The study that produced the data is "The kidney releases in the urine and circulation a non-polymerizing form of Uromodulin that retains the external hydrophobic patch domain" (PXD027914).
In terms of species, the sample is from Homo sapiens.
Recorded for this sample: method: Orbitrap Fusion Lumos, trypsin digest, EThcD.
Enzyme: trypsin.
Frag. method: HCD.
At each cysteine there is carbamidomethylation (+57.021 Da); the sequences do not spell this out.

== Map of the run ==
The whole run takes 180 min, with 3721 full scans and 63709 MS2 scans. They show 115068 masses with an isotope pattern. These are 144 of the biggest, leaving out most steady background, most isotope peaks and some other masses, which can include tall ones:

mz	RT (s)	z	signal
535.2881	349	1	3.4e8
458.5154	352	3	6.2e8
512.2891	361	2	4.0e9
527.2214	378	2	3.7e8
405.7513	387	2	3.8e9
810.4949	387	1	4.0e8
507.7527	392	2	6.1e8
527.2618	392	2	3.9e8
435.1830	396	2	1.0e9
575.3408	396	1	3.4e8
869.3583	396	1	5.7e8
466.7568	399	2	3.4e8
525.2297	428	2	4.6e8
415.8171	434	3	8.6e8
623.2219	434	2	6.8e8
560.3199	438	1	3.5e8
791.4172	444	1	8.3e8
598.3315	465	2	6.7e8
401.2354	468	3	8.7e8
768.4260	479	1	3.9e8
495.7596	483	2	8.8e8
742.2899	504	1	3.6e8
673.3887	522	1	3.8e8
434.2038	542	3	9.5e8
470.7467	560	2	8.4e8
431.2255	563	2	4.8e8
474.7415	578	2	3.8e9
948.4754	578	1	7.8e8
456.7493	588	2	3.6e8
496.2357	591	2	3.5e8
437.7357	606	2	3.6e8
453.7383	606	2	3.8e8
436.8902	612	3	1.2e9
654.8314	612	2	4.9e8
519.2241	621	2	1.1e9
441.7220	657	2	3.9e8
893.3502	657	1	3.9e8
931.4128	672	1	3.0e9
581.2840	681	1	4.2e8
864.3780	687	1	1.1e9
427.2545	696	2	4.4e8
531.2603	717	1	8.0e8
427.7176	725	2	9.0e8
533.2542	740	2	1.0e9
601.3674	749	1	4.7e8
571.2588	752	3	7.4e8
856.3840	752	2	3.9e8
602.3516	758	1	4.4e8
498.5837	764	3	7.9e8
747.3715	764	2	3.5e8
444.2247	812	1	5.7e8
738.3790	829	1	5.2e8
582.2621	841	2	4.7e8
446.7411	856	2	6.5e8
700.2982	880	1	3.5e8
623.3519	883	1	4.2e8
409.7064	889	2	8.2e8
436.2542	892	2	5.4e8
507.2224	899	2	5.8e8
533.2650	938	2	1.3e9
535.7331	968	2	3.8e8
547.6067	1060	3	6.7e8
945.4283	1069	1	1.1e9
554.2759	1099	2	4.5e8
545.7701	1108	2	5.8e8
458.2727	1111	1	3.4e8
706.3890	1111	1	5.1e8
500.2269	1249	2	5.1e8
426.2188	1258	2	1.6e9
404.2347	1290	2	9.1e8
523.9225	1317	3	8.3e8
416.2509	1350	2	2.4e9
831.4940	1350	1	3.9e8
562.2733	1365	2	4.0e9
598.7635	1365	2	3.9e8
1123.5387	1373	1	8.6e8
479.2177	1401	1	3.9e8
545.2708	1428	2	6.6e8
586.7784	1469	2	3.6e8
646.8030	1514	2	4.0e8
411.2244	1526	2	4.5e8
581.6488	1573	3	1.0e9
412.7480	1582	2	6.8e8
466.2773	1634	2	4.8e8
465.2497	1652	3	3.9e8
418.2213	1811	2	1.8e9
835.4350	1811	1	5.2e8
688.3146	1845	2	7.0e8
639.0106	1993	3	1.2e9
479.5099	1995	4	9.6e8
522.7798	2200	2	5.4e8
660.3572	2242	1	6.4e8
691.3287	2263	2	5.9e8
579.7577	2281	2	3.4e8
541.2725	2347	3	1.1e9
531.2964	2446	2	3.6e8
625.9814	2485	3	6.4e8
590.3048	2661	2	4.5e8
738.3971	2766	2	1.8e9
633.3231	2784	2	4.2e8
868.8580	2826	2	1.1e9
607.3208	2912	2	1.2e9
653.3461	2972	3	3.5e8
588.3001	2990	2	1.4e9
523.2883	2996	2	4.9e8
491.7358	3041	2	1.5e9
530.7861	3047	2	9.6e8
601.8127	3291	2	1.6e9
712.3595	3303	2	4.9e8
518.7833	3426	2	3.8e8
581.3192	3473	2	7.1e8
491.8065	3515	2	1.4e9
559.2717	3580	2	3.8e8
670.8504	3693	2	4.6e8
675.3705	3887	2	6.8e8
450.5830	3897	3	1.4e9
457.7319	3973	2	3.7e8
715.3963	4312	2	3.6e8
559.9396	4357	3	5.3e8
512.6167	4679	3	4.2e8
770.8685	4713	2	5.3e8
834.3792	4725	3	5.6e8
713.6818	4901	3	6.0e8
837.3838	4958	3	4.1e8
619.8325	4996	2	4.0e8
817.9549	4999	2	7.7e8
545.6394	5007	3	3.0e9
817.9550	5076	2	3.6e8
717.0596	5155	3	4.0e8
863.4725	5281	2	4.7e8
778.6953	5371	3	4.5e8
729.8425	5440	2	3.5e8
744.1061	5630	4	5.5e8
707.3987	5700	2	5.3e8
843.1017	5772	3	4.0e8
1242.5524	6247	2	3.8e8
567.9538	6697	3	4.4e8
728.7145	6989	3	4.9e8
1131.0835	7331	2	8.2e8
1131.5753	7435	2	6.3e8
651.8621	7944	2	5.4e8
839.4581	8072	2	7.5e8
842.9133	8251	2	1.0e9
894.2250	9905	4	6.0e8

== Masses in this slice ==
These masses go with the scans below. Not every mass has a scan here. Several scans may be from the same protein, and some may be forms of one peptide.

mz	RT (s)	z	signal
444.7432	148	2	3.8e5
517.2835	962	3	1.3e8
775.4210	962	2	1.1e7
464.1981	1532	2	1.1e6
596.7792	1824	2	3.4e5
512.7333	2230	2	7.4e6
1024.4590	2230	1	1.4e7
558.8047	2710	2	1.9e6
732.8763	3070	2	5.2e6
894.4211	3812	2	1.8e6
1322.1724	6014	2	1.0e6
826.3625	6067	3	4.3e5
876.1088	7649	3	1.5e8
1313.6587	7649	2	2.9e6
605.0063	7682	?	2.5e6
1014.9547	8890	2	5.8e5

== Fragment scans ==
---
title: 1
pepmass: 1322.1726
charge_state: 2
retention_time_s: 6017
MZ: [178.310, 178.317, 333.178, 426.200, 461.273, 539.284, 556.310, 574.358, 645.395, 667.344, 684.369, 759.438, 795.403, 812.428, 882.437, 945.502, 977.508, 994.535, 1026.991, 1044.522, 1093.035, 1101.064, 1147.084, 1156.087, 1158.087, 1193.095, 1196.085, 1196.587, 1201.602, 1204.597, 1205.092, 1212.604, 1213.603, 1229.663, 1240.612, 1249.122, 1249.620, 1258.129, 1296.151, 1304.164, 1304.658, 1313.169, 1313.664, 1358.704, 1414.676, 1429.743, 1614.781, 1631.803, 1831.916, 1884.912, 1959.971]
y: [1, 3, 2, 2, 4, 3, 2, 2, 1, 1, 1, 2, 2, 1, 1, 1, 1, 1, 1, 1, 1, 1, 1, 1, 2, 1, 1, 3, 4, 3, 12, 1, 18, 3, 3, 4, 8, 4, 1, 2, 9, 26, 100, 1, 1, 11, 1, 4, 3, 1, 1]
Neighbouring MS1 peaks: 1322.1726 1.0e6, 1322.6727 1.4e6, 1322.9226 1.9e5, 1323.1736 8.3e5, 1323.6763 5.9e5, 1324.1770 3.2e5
Peptide candidates:
#1 QISNLQQSISDAEQRGENALKDAK (99%)
From: Keratin, type II cytoskeletal 1 (KRT1, P04264) (or a close relative), a common contaminant
Marked peaks: {"p-NH3++": 1313.664, "p-H2O++": 1313.169, "b22++": 1213.603, "b22-NH3++": 1205.092, "y13": 1429.743, "y23-NH3++": 1249.620, "y22++": 1201.602, "b23++": 1249.122, "y4": 461.273, "y15": 1631.803, "b22-H2O++": 1204.597, "b11-H2O": 1196.587, "b5-NH3": 539.284, "y11": 1229.663, "y17": 1831.916, "b23-NH3++": 1240.612, "y7": 759.438, "y3": 333.178, "b7-NH3": 795.403, "b5": 556.310, "y5": 574.358, "b4-NH3": 426.200, "y21++": 1158.087, "y9": 945.502, "b6": 684.369, "y20++": 1101.064, "b6-NH3": 667.344, "b13": 1414.676, "y6": 645.395, "b17": 1884.912, "b9-H2O": 994.535, "b8-NH3": 882.437, "y12": 1358.704, "b21++": 1156.087, "y19++": 1044.522, "b21-H2O++": 1147.084, "y22-NH3++": 1193.095, "y15-NH3": 1614.781, "b7": 812.428, "y18": 1959.971, "b19-NH3++": 1026.991}

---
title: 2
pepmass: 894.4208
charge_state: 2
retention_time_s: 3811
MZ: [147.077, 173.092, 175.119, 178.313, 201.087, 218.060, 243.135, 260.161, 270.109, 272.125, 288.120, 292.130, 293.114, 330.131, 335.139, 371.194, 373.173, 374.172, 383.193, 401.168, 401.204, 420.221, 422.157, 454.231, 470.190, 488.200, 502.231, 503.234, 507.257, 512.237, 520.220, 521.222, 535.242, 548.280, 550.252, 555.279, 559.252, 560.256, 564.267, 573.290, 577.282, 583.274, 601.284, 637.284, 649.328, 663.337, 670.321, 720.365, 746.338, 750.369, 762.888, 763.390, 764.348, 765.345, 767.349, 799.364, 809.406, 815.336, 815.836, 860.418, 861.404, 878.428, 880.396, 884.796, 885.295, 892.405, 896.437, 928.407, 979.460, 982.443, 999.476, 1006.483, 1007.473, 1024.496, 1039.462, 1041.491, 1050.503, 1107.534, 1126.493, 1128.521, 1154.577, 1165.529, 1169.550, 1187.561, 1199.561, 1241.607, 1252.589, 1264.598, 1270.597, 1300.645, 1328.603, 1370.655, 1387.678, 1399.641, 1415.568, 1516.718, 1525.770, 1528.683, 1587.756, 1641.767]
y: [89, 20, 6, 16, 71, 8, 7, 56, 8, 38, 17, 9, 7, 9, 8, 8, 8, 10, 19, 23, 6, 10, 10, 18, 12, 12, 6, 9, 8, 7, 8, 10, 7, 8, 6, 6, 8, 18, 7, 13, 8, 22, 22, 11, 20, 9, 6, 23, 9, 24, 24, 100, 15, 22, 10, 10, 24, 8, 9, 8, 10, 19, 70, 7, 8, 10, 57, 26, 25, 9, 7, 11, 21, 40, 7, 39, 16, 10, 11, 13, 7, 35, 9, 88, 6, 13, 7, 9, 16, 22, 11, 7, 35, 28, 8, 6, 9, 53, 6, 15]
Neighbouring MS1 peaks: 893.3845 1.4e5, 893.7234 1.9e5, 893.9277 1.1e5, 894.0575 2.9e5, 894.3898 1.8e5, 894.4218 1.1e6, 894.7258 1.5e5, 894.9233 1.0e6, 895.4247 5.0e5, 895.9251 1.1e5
Peptide candidates:
#1 AEAESLYQSKYEELQ (99%)
From: Keratin, type II cytoskeletal 1 (KRT1, P04264) (or a close relative), a common contaminant
Marked peaks: {"y1": 147.077, "y9": 1187.561, "b2": 201.087, "y7": 896.437, "y2": 260.161, "b13": 1528.683, "y8": 1024.496, "b3": 272.125, "y11": 1387.678, "b12": 1399.641, "y6": 809.406, "b4": 401.168, "b6": 601.284, "b6-H2O": 583.274, "y10": 1300.645, "y8-NH3": 1007.473, "a2": 173.092, "y7-H2O": 878.428, "internal-AES": 288.120, "b11": 1270.597, "b14": 1641.767, "b7": 764.348, "a6": 573.290, "b5-H2O": 470.190, "b5": 488.200, "y8-H2O": 1006.483, "b8": 892.405, "internal-YEE": 422.157, "b10": 1107.534, "internal-YQ": 292.130, "y9-H2O": 1169.550, "internal-EAE": 330.131, "b7-H2O": 746.338, "y3-H2O": 371.194, "a4": 373.173, "internal-YQSK": 507.257, "internal-AES-H2O": 270.109, "internal-YEEL": 535.242, "y2-NH3": 243.135, "y11-NH3": 1370.655, "b11-H2O": 1252.589, "internal-YE": 293.114, "y13": 1587.756, "internal-KYEE": 550.252, "internal-AESL": 401.204, "y12": 1516.718}

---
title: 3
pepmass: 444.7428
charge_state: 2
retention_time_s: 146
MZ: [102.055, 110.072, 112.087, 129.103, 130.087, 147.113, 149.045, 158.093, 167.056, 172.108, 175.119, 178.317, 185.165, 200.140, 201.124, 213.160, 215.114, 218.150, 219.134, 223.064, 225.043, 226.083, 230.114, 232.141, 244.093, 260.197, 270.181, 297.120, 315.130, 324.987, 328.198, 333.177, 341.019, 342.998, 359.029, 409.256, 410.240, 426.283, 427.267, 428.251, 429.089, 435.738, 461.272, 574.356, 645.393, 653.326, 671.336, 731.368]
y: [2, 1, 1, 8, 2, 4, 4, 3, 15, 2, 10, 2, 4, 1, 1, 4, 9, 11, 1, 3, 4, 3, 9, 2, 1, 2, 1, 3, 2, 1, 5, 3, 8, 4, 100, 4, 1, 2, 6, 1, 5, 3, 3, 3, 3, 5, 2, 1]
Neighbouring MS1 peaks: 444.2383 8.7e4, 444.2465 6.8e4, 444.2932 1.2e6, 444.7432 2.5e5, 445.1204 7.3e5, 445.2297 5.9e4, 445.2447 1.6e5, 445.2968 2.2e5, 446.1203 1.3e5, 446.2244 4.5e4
Relative to scan 1, this peptide measures about 1754.86 Da lighter. The peaks in common include scan 1's y3, y4, y5 and y6.
Peptide candidates:
#1 ENALKDAK (99%)
From: Keratin, type II cytoskeletal 1 (KRT1, P04264) (or a close relative), a common contaminant
Marked peaks: {"y2": 218.150, "y1-H2O": 129.103, "b6-H2O": 653.326, "y1": 147.113, "p-H2O++": 435.738, "y6": 645.393, "y4": 461.272, "b3-H2O": 297.120, "y5": 574.356, "y3": 333.177, "b2-H2O": 226.083, "b6": 671.336, "y1-NH3": 130.087, "b3": 315.130, "a1": 102.055, "b2": 244.093, "y2-NH3": 201.124, "y2-H2O": 200.140}

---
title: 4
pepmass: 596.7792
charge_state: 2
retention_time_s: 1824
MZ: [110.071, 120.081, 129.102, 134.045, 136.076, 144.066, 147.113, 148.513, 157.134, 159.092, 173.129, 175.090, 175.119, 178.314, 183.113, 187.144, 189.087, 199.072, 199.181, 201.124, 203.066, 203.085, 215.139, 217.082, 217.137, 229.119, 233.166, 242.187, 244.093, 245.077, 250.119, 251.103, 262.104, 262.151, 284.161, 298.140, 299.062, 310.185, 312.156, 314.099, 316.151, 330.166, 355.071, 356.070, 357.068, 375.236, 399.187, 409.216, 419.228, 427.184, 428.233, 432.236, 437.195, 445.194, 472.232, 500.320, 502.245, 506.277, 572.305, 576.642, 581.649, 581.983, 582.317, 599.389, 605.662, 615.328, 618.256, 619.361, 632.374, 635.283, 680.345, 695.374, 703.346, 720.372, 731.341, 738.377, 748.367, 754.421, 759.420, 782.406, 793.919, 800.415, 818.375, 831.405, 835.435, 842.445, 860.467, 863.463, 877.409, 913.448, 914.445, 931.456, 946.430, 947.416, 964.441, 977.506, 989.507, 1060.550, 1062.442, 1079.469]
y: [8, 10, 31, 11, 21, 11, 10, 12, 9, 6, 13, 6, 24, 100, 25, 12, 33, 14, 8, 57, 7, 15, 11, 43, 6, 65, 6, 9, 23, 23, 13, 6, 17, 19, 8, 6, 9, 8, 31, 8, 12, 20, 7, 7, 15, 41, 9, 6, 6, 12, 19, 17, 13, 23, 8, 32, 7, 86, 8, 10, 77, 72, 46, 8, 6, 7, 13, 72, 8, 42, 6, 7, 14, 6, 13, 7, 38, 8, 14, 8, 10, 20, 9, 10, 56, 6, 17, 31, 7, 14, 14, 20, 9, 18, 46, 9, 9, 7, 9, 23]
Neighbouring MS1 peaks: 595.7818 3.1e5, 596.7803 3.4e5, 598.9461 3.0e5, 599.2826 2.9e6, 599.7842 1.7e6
Peptide candidates:
#1 LDSELKNMQD (99%)
From: Keratin, type II cytoskeletal 1 (KRT1, P04264) (or a close relative), a common contaminant
Marked peaks: {"b2": 229.119, "a2": 201.124, "y8": 964.441, "y5": 635.283, "y6": 748.367, "internal-SEL-H2O": 312.156, "y9": 1079.469, "y2-NH3": 245.077, "y2-H2O": 244.093, "b4": 445.194, "internal-SEL": 330.166, "b7": 800.415, "b8": 931.456, "y8-NH3": 947.416, "y2": 262.104, "b8-H2O": 913.448, "b8-H2O iso1": 914.445, "y6-NH3": 731.341, "y5-NH3": 618.256, "b3": 316.151, "b4-H2O": 427.184, "y1": 134.045, "y9-NH3": 1062.442, "y8-H2O": 946.430, "b7-H2O": 782.406, "y7": 877.409, "internal-KNMQ": 502.245, "b3-H2O": 298.140}

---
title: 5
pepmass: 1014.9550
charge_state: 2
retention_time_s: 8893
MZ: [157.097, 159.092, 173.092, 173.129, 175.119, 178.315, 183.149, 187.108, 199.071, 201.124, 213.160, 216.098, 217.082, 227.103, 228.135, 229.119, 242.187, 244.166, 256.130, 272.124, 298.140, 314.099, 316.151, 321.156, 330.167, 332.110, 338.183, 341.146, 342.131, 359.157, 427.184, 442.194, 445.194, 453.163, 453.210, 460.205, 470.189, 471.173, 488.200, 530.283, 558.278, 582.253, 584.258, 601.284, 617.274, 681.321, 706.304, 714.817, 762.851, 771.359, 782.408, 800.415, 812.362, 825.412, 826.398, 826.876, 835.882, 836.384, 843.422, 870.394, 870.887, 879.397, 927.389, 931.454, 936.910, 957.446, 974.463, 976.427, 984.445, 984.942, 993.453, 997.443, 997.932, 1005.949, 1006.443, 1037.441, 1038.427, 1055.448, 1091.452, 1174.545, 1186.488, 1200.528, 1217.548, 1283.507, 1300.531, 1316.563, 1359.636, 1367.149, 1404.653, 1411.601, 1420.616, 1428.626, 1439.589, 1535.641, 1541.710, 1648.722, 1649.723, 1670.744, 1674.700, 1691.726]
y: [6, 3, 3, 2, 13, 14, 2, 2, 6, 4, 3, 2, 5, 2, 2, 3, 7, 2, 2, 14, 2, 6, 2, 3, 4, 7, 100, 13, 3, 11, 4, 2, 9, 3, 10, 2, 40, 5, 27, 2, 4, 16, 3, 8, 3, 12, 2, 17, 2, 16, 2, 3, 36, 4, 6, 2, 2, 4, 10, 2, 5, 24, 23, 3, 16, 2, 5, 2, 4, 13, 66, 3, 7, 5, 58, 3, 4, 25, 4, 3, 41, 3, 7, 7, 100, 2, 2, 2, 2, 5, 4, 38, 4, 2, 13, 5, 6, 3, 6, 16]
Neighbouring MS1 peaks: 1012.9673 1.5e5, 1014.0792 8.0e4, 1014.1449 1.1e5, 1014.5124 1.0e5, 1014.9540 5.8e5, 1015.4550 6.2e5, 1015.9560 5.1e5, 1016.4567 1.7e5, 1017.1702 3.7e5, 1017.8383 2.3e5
Peptide candidates:
#1 [+43.0058]-LDSELKNMQDMVEDYR (85%)
From: Keratin, type II cytoskeletal 1 (KRT1, P04264) (or a close relative), a common contaminant
Marked peaks: {"y10": 1300.531, "y2": 338.183, "p-NH3++": 1006.443, "y9": 1186.488, "b4-H2O": 470.189, "y11": 1428.626, "y6": 812.362, "b4": 488.200, "y8": 1055.448, "y14++": 879.397, "y7": 927.389, "y11++": 714.817, "y12++": 771.359, "y15++": 936.910, "y4": 582.253, "b14": 1691.726, "b2": 272.124, "y1": 175.119, "y12": 1541.710, "b3-H2O": 341.146, "y5": 681.321, "b3": 359.157, "y3": 453.210, "b7": 843.422, "internal-DSEL": 445.194, "b5": 601.284, "b10": 1217.548, "y10-NH3": 1283.507, "internal-LK": 242.187, "internal-DSE": 332.110, "internal-SE-H2O": 199.071, "internal-DSE-H2O": 314.099, "b14-NH3": 1674.700, "b1": 157.097, "b7-NH3": 826.398, "b8": 974.463, "p-H2O++": 1005.949, "internal-SE": 217.082, "y11-NH3": 1411.601, "y14-NH3++": 870.887, "y8-NH3": 1038.427, "internal-VE-CO": 201.124, "internal-SEL": 330.167, "y13++ iso1": 836.384, "b7-H2O": 825.412, "y13": 1670.744, "y2-NH3": 321.156, "b10-NH3": 1200.528, "y8-H2O": 1037.441, "internal-VE": 229.119, "y13++": 835.882, "y13-H2O++": 826.876, "a4": 460.205, "y11-NH3++": 706.304, "y14-H2O++": 870.394, "y12-NH3++": 762.851}

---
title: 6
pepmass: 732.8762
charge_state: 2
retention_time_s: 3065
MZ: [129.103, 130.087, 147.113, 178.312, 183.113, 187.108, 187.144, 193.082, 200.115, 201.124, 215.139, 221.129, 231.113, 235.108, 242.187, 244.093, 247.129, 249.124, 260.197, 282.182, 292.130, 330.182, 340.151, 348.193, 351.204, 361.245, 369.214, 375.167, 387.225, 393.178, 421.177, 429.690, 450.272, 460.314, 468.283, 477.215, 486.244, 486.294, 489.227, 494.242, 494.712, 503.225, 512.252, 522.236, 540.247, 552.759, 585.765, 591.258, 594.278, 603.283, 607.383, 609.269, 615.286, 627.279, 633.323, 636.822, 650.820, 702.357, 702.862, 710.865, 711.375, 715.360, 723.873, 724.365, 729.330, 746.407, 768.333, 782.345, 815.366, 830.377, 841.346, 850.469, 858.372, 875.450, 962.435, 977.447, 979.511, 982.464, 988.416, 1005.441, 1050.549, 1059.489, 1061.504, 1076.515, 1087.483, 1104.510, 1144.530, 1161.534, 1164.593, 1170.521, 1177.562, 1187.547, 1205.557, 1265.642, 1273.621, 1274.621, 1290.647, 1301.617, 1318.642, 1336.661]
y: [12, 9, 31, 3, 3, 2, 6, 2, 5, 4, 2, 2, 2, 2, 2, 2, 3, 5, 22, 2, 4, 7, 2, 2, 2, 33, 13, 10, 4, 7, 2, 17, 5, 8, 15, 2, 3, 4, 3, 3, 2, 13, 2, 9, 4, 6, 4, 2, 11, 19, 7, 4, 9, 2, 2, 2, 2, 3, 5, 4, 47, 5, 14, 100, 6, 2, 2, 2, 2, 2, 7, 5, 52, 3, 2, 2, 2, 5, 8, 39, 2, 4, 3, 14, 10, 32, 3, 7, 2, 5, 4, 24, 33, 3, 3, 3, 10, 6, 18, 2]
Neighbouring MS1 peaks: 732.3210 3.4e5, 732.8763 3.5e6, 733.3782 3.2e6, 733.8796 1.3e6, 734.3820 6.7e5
Peptide candidates:
#1 [+43.0058]-RTNAENEFVTIK (65%)
From: Keratin, type II cytoskeletal 1 (KRT1, P04264) (or a close relative), a common contaminant, if the peptide is right
Marked peaks: {"p-NH3++": 724.365, "b7": 858.372, "b8": 1005.441, "b10": 1205.557, "y3": 361.245, "b9": 1104.510, "y1": 147.113, "b10-H2O": 1187.547, "y2": 260.197, "b10++": 603.283, "b11": 1318.642, "b7++": 429.690, "a9": 1076.515, "p-H2O++": 723.873, "b8++": 503.225, "y1-H2O": 129.103, "b10-H2O++": 594.278, "b9-NH3": 1087.483, "a11": 1290.647, "b5": 615.286, "y1-NH3": 130.087, "y4": 460.314, "b8-NH3": 988.416, "internal-FVT-H2O": 330.182, "y5": 607.383, "b7-NH3": 841.346, "internal-TI-CO": 187.144, "b6": 729.330, "b9++": 552.759, "b11-NH3": 1301.617, "y7": 850.469, "b1": 200.115, "a10": 1177.562, "internal-VT": 201.124, "internal-VT-H2O": 183.113, "b4": 486.244, "y11": 1265.642, "internal-FVT": 348.193, "y9": 1050.549, "internal-TI": 215.139, "a8": 977.447, "y2-H2O": 242.187, "a7": 830.377, "b11-H2O++": 650.820, "y8": 979.511, "b8-NH3++": 494.712, "y11++": 633.323, "b7-NH3++": 421.177, "internal-EN": 244.093, "y10": 1164.593}

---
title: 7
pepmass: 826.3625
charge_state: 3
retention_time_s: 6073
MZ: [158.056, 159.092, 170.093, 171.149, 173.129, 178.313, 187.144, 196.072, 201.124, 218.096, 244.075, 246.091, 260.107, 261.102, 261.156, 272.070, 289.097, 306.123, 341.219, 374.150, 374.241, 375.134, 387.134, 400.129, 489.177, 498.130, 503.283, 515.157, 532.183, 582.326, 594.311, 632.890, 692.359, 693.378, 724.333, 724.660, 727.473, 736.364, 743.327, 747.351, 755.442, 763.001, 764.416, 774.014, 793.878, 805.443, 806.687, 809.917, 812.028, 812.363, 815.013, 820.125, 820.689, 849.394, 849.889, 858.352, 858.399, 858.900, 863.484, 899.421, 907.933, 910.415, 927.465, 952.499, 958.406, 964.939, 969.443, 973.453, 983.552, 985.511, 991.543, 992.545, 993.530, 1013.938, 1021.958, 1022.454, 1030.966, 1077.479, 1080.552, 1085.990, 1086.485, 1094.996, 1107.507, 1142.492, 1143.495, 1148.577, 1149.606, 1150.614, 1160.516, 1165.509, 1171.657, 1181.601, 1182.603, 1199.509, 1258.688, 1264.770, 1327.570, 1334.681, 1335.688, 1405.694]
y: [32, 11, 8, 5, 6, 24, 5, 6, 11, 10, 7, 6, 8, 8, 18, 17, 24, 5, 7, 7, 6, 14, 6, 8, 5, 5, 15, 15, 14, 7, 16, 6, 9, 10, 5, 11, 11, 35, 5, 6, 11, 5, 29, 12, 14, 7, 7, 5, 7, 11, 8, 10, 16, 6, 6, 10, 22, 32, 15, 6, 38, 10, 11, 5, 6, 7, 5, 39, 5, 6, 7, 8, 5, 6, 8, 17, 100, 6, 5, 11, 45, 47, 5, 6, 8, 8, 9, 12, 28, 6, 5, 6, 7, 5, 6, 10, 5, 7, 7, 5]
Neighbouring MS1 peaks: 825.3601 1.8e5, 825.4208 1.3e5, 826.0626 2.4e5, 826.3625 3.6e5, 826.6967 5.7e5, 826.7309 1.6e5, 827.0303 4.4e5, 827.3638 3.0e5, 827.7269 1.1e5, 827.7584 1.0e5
Peptide candidates:
#1 [+43.0058]-NMQDMVEDYRNKYEDEINK (60%)
From: Keratin, type II cytoskeletal 1 (KRT1, P04264) (or a close relative), a common contaminant, if the peptide is right
Marked peaks: {"y16++": 1030.966, "y17++": 1094.996, "y17-NH3++": 1086.485, "y15++": 973.453, "y14++": 907.933, "y11++": 736.364, "y13++ iso1": 858.900, "b1": 158.056, "y18++": 1160.516, "b2": 289.097, "y13++": 858.399, "y2": 261.156, "b2-NH3": 272.070, "y16-NH3++": 1022.454, "p-NH3+++": 820.689, "b4-NH3": 515.157, "y4": 503.283, "b4": 532.183, "y12++": 793.878, "internal-MQD": 375.134, "y18+++": 774.014, "y17-H2O++": 1085.990, "y7": 910.415, "b3-NH3": 400.129, "a2": 261.102, "y16-H2O++": 1021.958, "internal-MQ": 260.107, "y15-NH3++": 964.939, "y13-NH3++": 849.889, "y3": 374.241, "y14-NH3++": 899.421, "y13-H2O++": 849.394, "y6": 747.351}

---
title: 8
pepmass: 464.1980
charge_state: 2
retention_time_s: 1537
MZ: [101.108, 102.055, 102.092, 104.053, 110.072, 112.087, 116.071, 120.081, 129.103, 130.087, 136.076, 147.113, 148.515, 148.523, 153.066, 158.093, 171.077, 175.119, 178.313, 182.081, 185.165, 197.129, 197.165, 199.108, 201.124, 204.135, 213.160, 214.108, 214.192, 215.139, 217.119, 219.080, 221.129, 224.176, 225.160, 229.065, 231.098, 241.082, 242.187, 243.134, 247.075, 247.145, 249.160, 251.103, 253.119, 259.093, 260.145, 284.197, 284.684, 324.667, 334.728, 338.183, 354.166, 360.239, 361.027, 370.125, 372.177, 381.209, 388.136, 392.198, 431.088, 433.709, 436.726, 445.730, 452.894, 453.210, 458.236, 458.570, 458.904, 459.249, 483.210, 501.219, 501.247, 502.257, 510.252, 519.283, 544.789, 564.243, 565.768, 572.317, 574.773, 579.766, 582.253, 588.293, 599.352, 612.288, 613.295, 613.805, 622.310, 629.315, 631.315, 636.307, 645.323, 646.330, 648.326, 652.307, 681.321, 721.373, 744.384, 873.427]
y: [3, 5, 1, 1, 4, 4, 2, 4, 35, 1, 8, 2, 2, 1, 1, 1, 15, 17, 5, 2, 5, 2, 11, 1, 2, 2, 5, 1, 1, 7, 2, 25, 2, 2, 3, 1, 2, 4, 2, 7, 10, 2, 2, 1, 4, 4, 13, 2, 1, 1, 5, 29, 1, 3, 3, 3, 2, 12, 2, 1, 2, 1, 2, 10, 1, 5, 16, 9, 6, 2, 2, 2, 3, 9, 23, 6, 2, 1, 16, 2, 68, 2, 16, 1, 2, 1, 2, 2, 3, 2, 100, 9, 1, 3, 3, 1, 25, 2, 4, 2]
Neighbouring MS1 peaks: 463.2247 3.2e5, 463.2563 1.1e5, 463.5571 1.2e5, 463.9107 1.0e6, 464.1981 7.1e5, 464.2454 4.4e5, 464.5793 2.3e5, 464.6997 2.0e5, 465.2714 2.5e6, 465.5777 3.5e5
Compared with scan 5, the neutral mass is about 1101.51 Da lighter. Shared peaks include that scan's y1, y2, y3, y4 and y5.
Peptide candidates:
#1 DMVEDYR (98%)
From: Keratin, type II cytoskeletal 1 (KRT1, P04264) (or a close relative), a common contaminant
Marked peaks: {"y2": 338.183, "y5": 681.321, "a2": 219.080, "y1": 175.119, "y4": 582.253, "b2": 247.075, "immonium Y": 136.076, "y3": 453.210, "immonium E": 102.055, "immonium R-NH3": 112.087, "y4-H2O": 564.243, "immonium M": 104.053, "y1-NH3": 158.093, "b2-H2O": 229.065}

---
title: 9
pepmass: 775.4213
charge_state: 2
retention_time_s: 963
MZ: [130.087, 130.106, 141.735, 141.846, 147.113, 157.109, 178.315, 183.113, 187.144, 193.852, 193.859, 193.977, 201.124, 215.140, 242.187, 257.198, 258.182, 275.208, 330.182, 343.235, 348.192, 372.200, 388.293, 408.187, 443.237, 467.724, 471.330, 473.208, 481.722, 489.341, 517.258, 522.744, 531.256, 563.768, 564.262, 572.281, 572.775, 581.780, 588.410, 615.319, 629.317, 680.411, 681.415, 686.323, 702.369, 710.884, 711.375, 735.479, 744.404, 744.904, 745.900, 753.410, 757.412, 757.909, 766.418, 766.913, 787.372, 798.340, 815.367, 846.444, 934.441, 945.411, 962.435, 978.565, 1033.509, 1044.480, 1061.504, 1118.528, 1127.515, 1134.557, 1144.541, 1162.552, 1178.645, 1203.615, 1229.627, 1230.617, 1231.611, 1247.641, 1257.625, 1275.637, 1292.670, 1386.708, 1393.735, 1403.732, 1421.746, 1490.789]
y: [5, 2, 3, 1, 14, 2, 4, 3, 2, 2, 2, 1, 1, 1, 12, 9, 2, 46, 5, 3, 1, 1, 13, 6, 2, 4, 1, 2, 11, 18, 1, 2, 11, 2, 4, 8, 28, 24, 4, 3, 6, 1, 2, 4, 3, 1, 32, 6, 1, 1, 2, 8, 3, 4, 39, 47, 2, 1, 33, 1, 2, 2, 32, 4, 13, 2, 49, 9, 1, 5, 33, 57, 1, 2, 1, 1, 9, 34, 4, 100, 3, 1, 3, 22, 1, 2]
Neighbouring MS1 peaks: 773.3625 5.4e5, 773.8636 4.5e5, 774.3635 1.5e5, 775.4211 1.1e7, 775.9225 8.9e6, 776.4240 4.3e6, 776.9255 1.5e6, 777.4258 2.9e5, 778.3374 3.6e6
Peptide candidates:
#1 RTNAENEFVTIKK (99%)
From: Keratin, type II cytoskeletal 1 (KRT1, P04264) (or a close relative), a common contaminant
Marked peaks: {"b11": 1275.637, "b10": 1162.552, "b9": 1061.504, "p-NH3++": 766.913, "y2": 275.208, "p-H2O++": 766.418, "a11": 1247.641, "b7": 815.367, "b10-H2O": 1144.541, "b8": 962.435, "b10-H2O++": 572.775, "b10++": 581.780, "b12": 1403.732, "y4": 489.341, "y1": 147.113, "a9": 1033.509, "y3": 388.293, "internal-IK": 242.187, "b8++": 481.722, "b9++": 531.256, "y2-H2O": 257.198, "b5": 572.281, "b7++": 408.187, "b11-H2O++": 629.317, "y6": 735.479, "a10": 1134.557, "y1-NH3": 130.087, "internal-FVT-H2O": 330.182, "b11-H2O": 1257.625, "b6": 686.323, "y5": 588.410, "y8": 978.565, "internal-TIK": 343.235, "internal-VT-H2O": 183.113, "b12++": 702.369, "y12": 1393.735, "internal-TI-CO": 187.144, "a7": 787.372, "y2-NH3": 258.182, "a8": 934.441, "b8-NH3": 945.411, "b4": 443.237, "b8-NH3++": 473.208, "b9-NH3": 1044.480, "b9-NH3++": 522.744, "b12-NH3": 1386.708, "y4-H2O": 471.330, "internal-TI": 215.140, "b3": 372.200, "internal-FVT": 348.192, "b7-NH3": 798.340, "internal-VT": 201.124, "y10": 1178.645}

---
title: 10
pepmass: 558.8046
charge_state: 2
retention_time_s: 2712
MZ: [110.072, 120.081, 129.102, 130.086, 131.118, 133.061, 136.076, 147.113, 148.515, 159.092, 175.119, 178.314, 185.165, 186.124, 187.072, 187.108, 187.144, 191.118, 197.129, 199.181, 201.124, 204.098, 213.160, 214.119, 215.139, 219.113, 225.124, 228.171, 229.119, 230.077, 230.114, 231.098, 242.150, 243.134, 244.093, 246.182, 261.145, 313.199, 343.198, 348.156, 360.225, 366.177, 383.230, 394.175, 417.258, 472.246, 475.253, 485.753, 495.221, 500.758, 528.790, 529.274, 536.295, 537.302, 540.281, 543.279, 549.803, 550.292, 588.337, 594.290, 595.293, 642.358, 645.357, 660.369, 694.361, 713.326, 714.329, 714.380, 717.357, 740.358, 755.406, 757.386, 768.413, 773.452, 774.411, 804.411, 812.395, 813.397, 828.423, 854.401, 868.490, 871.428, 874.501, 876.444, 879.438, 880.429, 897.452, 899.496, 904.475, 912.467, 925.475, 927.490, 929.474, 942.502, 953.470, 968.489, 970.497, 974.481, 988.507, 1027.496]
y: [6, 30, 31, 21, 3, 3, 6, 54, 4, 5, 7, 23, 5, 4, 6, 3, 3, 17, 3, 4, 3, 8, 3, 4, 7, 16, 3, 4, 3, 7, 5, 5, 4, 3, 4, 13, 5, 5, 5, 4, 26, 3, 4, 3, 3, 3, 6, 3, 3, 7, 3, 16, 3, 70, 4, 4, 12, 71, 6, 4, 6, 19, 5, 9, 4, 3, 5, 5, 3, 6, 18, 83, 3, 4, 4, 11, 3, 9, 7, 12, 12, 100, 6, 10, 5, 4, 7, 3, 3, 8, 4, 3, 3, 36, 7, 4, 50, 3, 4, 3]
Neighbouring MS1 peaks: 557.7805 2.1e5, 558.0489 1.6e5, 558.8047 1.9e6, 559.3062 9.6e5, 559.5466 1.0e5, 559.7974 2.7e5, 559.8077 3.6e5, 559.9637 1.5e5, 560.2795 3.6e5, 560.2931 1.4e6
Peptide candidates:
#1 [+43.0058]-LRSEIDNVK (85%)
From: Keratin, type II cytoskeletal 1 (KRT1, P04264) (or a close relative), a common contaminant
Marked peaks: {"b7": 871.428, "b6": 757.386, "p-NH3++": 550.292, "y1": 147.113, "b8": 970.497, "y8-H2O": 942.502, "a1": 129.102, "y3": 360.225, "y1-NH3": 130.086, "b5": 642.358, "b4": 529.274, "y2": 246.182, "p-H2O++": 549.803, "b7-NH3": 854.401, "y7": 804.411, "b8-NH3": 953.470, "internal-EI-CO": 215.139, "internal-DN": 230.077, "y5": 588.337, "b6-NH3": 740.358, "y4": 475.253, "b2": 313.199, "y3-NH3": 343.198, "internal-NV": 214.119, "y2-H2O": 228.171, "internal-NV-CO": 186.124, "b8++": 485.753, "internal-ID": 229.119, "internal-EI-H2O": 225.124, "internal-EI": 243.134, "internal-ID-CO": 201.124, "y8-NH3++": 472.246}

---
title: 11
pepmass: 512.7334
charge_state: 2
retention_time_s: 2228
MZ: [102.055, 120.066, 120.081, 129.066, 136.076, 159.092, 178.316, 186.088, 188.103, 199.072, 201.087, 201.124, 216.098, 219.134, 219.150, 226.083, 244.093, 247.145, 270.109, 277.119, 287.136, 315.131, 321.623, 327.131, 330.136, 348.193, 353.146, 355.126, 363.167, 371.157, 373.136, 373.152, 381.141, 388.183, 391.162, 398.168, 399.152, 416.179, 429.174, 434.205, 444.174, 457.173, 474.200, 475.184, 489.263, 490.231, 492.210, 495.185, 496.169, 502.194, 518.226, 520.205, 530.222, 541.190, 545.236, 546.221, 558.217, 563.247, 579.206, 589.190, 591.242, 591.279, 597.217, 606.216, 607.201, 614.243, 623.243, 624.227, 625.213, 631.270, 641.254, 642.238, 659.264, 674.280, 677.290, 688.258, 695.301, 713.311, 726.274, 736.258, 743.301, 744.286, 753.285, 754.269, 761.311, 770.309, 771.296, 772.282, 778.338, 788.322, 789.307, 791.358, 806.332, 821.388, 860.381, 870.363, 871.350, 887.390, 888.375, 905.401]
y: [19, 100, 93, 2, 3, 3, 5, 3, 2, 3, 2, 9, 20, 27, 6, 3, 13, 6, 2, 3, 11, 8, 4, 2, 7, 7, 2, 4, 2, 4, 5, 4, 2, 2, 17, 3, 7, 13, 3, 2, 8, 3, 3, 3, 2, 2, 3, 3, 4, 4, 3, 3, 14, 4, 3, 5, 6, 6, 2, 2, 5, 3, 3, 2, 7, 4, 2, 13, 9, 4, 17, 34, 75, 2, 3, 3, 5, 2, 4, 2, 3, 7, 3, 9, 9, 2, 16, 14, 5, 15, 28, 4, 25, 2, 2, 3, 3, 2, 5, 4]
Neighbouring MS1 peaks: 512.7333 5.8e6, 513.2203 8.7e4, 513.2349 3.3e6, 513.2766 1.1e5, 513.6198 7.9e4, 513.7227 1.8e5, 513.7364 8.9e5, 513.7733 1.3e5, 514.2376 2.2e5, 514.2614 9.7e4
Peptide candidates:
#1 TNAENEFVT (99%)
From: Keratin, type II cytoskeletal 1 (KRT1, P04264) (or a close relative), a common contaminant
Marked peaks: {"y1": 120.066, "immonium F": 120.081, "b6": 659.264, "b6-NH3": 642.238, "b7-NH3": 789.307, "y2": 219.134, "b7": 806.332, "b2": 216.098, "y1-H2O": 102.055, "b6-H2O": 641.254, "internal-NEF": 391.162, "b7-H2O": 788.322, "b5": 530.222, "b4": 416.179, "internal-EN": 244.093, "b3": 287.136, "y2-H2O": 201.124, "internal-AENE": 444.174, "internal-NAE": 315.131, "b4-NH3": 399.152, "y3-H2O": 348.193, "internal-FV-CO": 219.150, "internal-FV": 247.145, "b8-NH3": 888.375, "a7": 778.338, "internal-ENE": 373.136, "internal-ENE-H2O": 355.126, "b8": 905.401, "internal-NEF-H2O": 373.152, "a6": 631.270, "y7-H2O": 791.358, "internal-EN-H2O": 226.083, "y5-H2O": 591.279, "internal-NA": 186.088, "internal-NAEN": 429.174, "b4-H2O": 398.168, "internal-EF": 277.119, "internal-ENEF": 520.205, "b2-NH3": 199.072, "b3-NH3": 270.109, "internal-NEFV": 490.231, "internal-AE": 201.087, "b8-H2O": 887.390, "a4": 388.183, "a2": 188.103}

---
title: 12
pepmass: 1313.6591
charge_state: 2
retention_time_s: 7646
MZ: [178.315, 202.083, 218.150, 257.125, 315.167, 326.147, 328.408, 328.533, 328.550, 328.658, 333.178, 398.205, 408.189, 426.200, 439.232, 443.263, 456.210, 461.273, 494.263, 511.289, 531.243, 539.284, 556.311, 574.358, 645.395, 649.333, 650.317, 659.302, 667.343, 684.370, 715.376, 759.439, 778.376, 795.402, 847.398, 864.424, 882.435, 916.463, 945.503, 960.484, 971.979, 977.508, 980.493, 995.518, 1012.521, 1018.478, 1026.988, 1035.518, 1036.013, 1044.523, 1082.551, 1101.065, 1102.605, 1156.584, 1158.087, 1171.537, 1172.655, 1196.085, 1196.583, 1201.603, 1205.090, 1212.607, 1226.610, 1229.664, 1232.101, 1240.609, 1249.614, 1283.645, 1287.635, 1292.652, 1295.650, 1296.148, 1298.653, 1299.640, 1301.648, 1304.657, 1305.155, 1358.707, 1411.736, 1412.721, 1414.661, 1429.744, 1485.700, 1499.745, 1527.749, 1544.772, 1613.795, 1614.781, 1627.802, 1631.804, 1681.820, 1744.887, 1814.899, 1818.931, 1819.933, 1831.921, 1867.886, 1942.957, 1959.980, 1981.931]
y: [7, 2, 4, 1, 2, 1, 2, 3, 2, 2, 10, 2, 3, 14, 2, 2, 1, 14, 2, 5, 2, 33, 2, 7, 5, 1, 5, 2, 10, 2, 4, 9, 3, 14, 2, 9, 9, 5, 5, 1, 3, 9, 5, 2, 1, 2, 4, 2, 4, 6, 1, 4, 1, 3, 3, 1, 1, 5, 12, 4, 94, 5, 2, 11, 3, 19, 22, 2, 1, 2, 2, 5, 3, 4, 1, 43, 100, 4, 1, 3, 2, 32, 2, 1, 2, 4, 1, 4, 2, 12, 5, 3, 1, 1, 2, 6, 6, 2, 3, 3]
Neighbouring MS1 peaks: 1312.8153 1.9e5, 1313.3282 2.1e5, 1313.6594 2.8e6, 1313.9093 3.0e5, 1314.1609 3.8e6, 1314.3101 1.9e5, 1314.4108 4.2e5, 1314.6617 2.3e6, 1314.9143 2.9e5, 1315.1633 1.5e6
Against scan 1, this peptide measures about 17.03 Da lighter. Shared peaks include that scan's y13, y15, y17, y18, y19++, y20++, y21++ and y22++. Shifted by that mass, divided by the ion's charge: scan 1's b5 to 539.284, b6 to 667.343, b7 to 795.402, b17 to 1867.886, b22++ to 1205.090.
Peptide candidates:
#1 [-17.0265]-QISNLQQSISDAEQRGENALKDAK (99%)
From: Keratin, type II cytoskeletal 1 (KRT1, P04264) (or a close relative), a common contaminant
Marked peaks: {"p-NH3++": 1305.155, "b22++": 1205.090, "p-H2O++": 1304.657, "b5": 539.284, "y13": 1429.744, "b23++": 1240.609, "y4": 461.273, "b4": 426.200, "b7": 795.402, "b22-NH3++": 1196.583, "y15": 1631.804, "y11": 1229.664, "y3": 333.178, "b6": 667.343, "b8": 882.435, "y7": 759.439, "b9-H2O": 977.508, "b8-H2O": 864.424, "y5": 574.358, "y17": 1831.921, "b17": 1867.886, "y19++": 1044.523, "y18++": 980.493, "y17++": 916.463, "y9": 945.503, "b22-H2O++": 1196.085, "a5": 511.289, "b15": 1681.820, "b6-NH3": 650.317, "y6": 645.395, "b19++": 1026.988, "y2": 218.150, "y14": 1544.772, "y22++": 1201.603, "y20++": 1101.065, "y13++": 715.376, "y19-NH3++": 1036.013, "y15-NH3": 1614.781, "y12": 1358.707, "y16": 1744.887, "y13-NH3": 1412.721, "y21++": 1158.087, "b18": 1981.931, "b7-NH3": 778.376, "b4-H2O": 408.189, "y18": 1959.980, "y18-NH3++": 971.979, "b23-NH3++": 1232.101, "internal-SN": 202.083, "y4-H2O": 443.263, "y3-H2O": 315.167, "y19-H2O++": 1035.518, "a4": 398.205, "y18-NH3": 1942.957, "b19-NH3++": 1018.478, "b9": 995.518, "y14-NH3": 1527.749, "internal-QQ": 257.125, "b10": 1082.551, "y13-H2O": 1411.736, "y17-NH3": 1814.899, "y15-H2O": 1613.795, "b6-H2O": 649.333}

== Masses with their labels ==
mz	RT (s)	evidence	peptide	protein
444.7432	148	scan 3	ENALKDAK	KRT1 (or a close relative), a contaminant
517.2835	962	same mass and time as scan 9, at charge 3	RTNAENEFVTIKK	KRT1 (or a close relative), a contaminant
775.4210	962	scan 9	RTNAENEFVTIKK	KRT1 (or a close relative), a contaminant
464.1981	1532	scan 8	DMVEDYR	KRT1 (or a close relative), a contaminant
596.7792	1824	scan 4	LDSELKNMQD	KRT1 (or a close relative), a contaminant
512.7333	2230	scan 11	TNAENEFVT	KRT1 (or a close relative), a contaminant
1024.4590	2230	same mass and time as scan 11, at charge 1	TNAENEFVT	KRT1 (or a close relative), a contaminant
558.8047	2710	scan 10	[+43.0058]-LRSEIDNVK	KRT1 (or a close relative), a contaminant
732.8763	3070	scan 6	[+43.0058]-RTNAENEFVTIK (uncertain)	KRT1 (or a close relative), a contaminant, if the peptide is right
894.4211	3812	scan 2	AEAESLYQSKYEELQ	KRT1 (or a close relative), a contaminant
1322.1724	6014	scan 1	QISNLQQSISDAEQRGENALKDAK	KRT1 (or a close relative), a contaminant
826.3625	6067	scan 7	[+43.0058]-NMQDMVEDYRNKYEDEINK (uncertain)	KRT1 (or a close relative), a contaminant, if the peptide is right
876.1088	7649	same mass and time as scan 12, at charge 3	[-17.0265]-QISNLQQSISDAEQRGENALKDAK	KRT1 (or a close relative), a contaminant
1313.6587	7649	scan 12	[-17.0265]-QISNLQQSISDAEQRGENALKDAK	KRT1 (or a close relative), a contaminant
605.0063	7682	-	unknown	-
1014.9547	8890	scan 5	[+43.0058]-LDSELKNMQDMVEDYR	KRT1 (or a close relative), a contaminant

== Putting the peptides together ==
- Scans 1, 2, 3, 4, 5, 8, 9, 10, 11 and 12: 9 peptides of Keratin, type II cytoskeletal 1 (KRT1, P04264), a common contaminant. These scans cover residues 252-267, 277-289, 367-381, 408-416 and 418-441 of its 644 residues. Scans 6 and 7 may belong here too.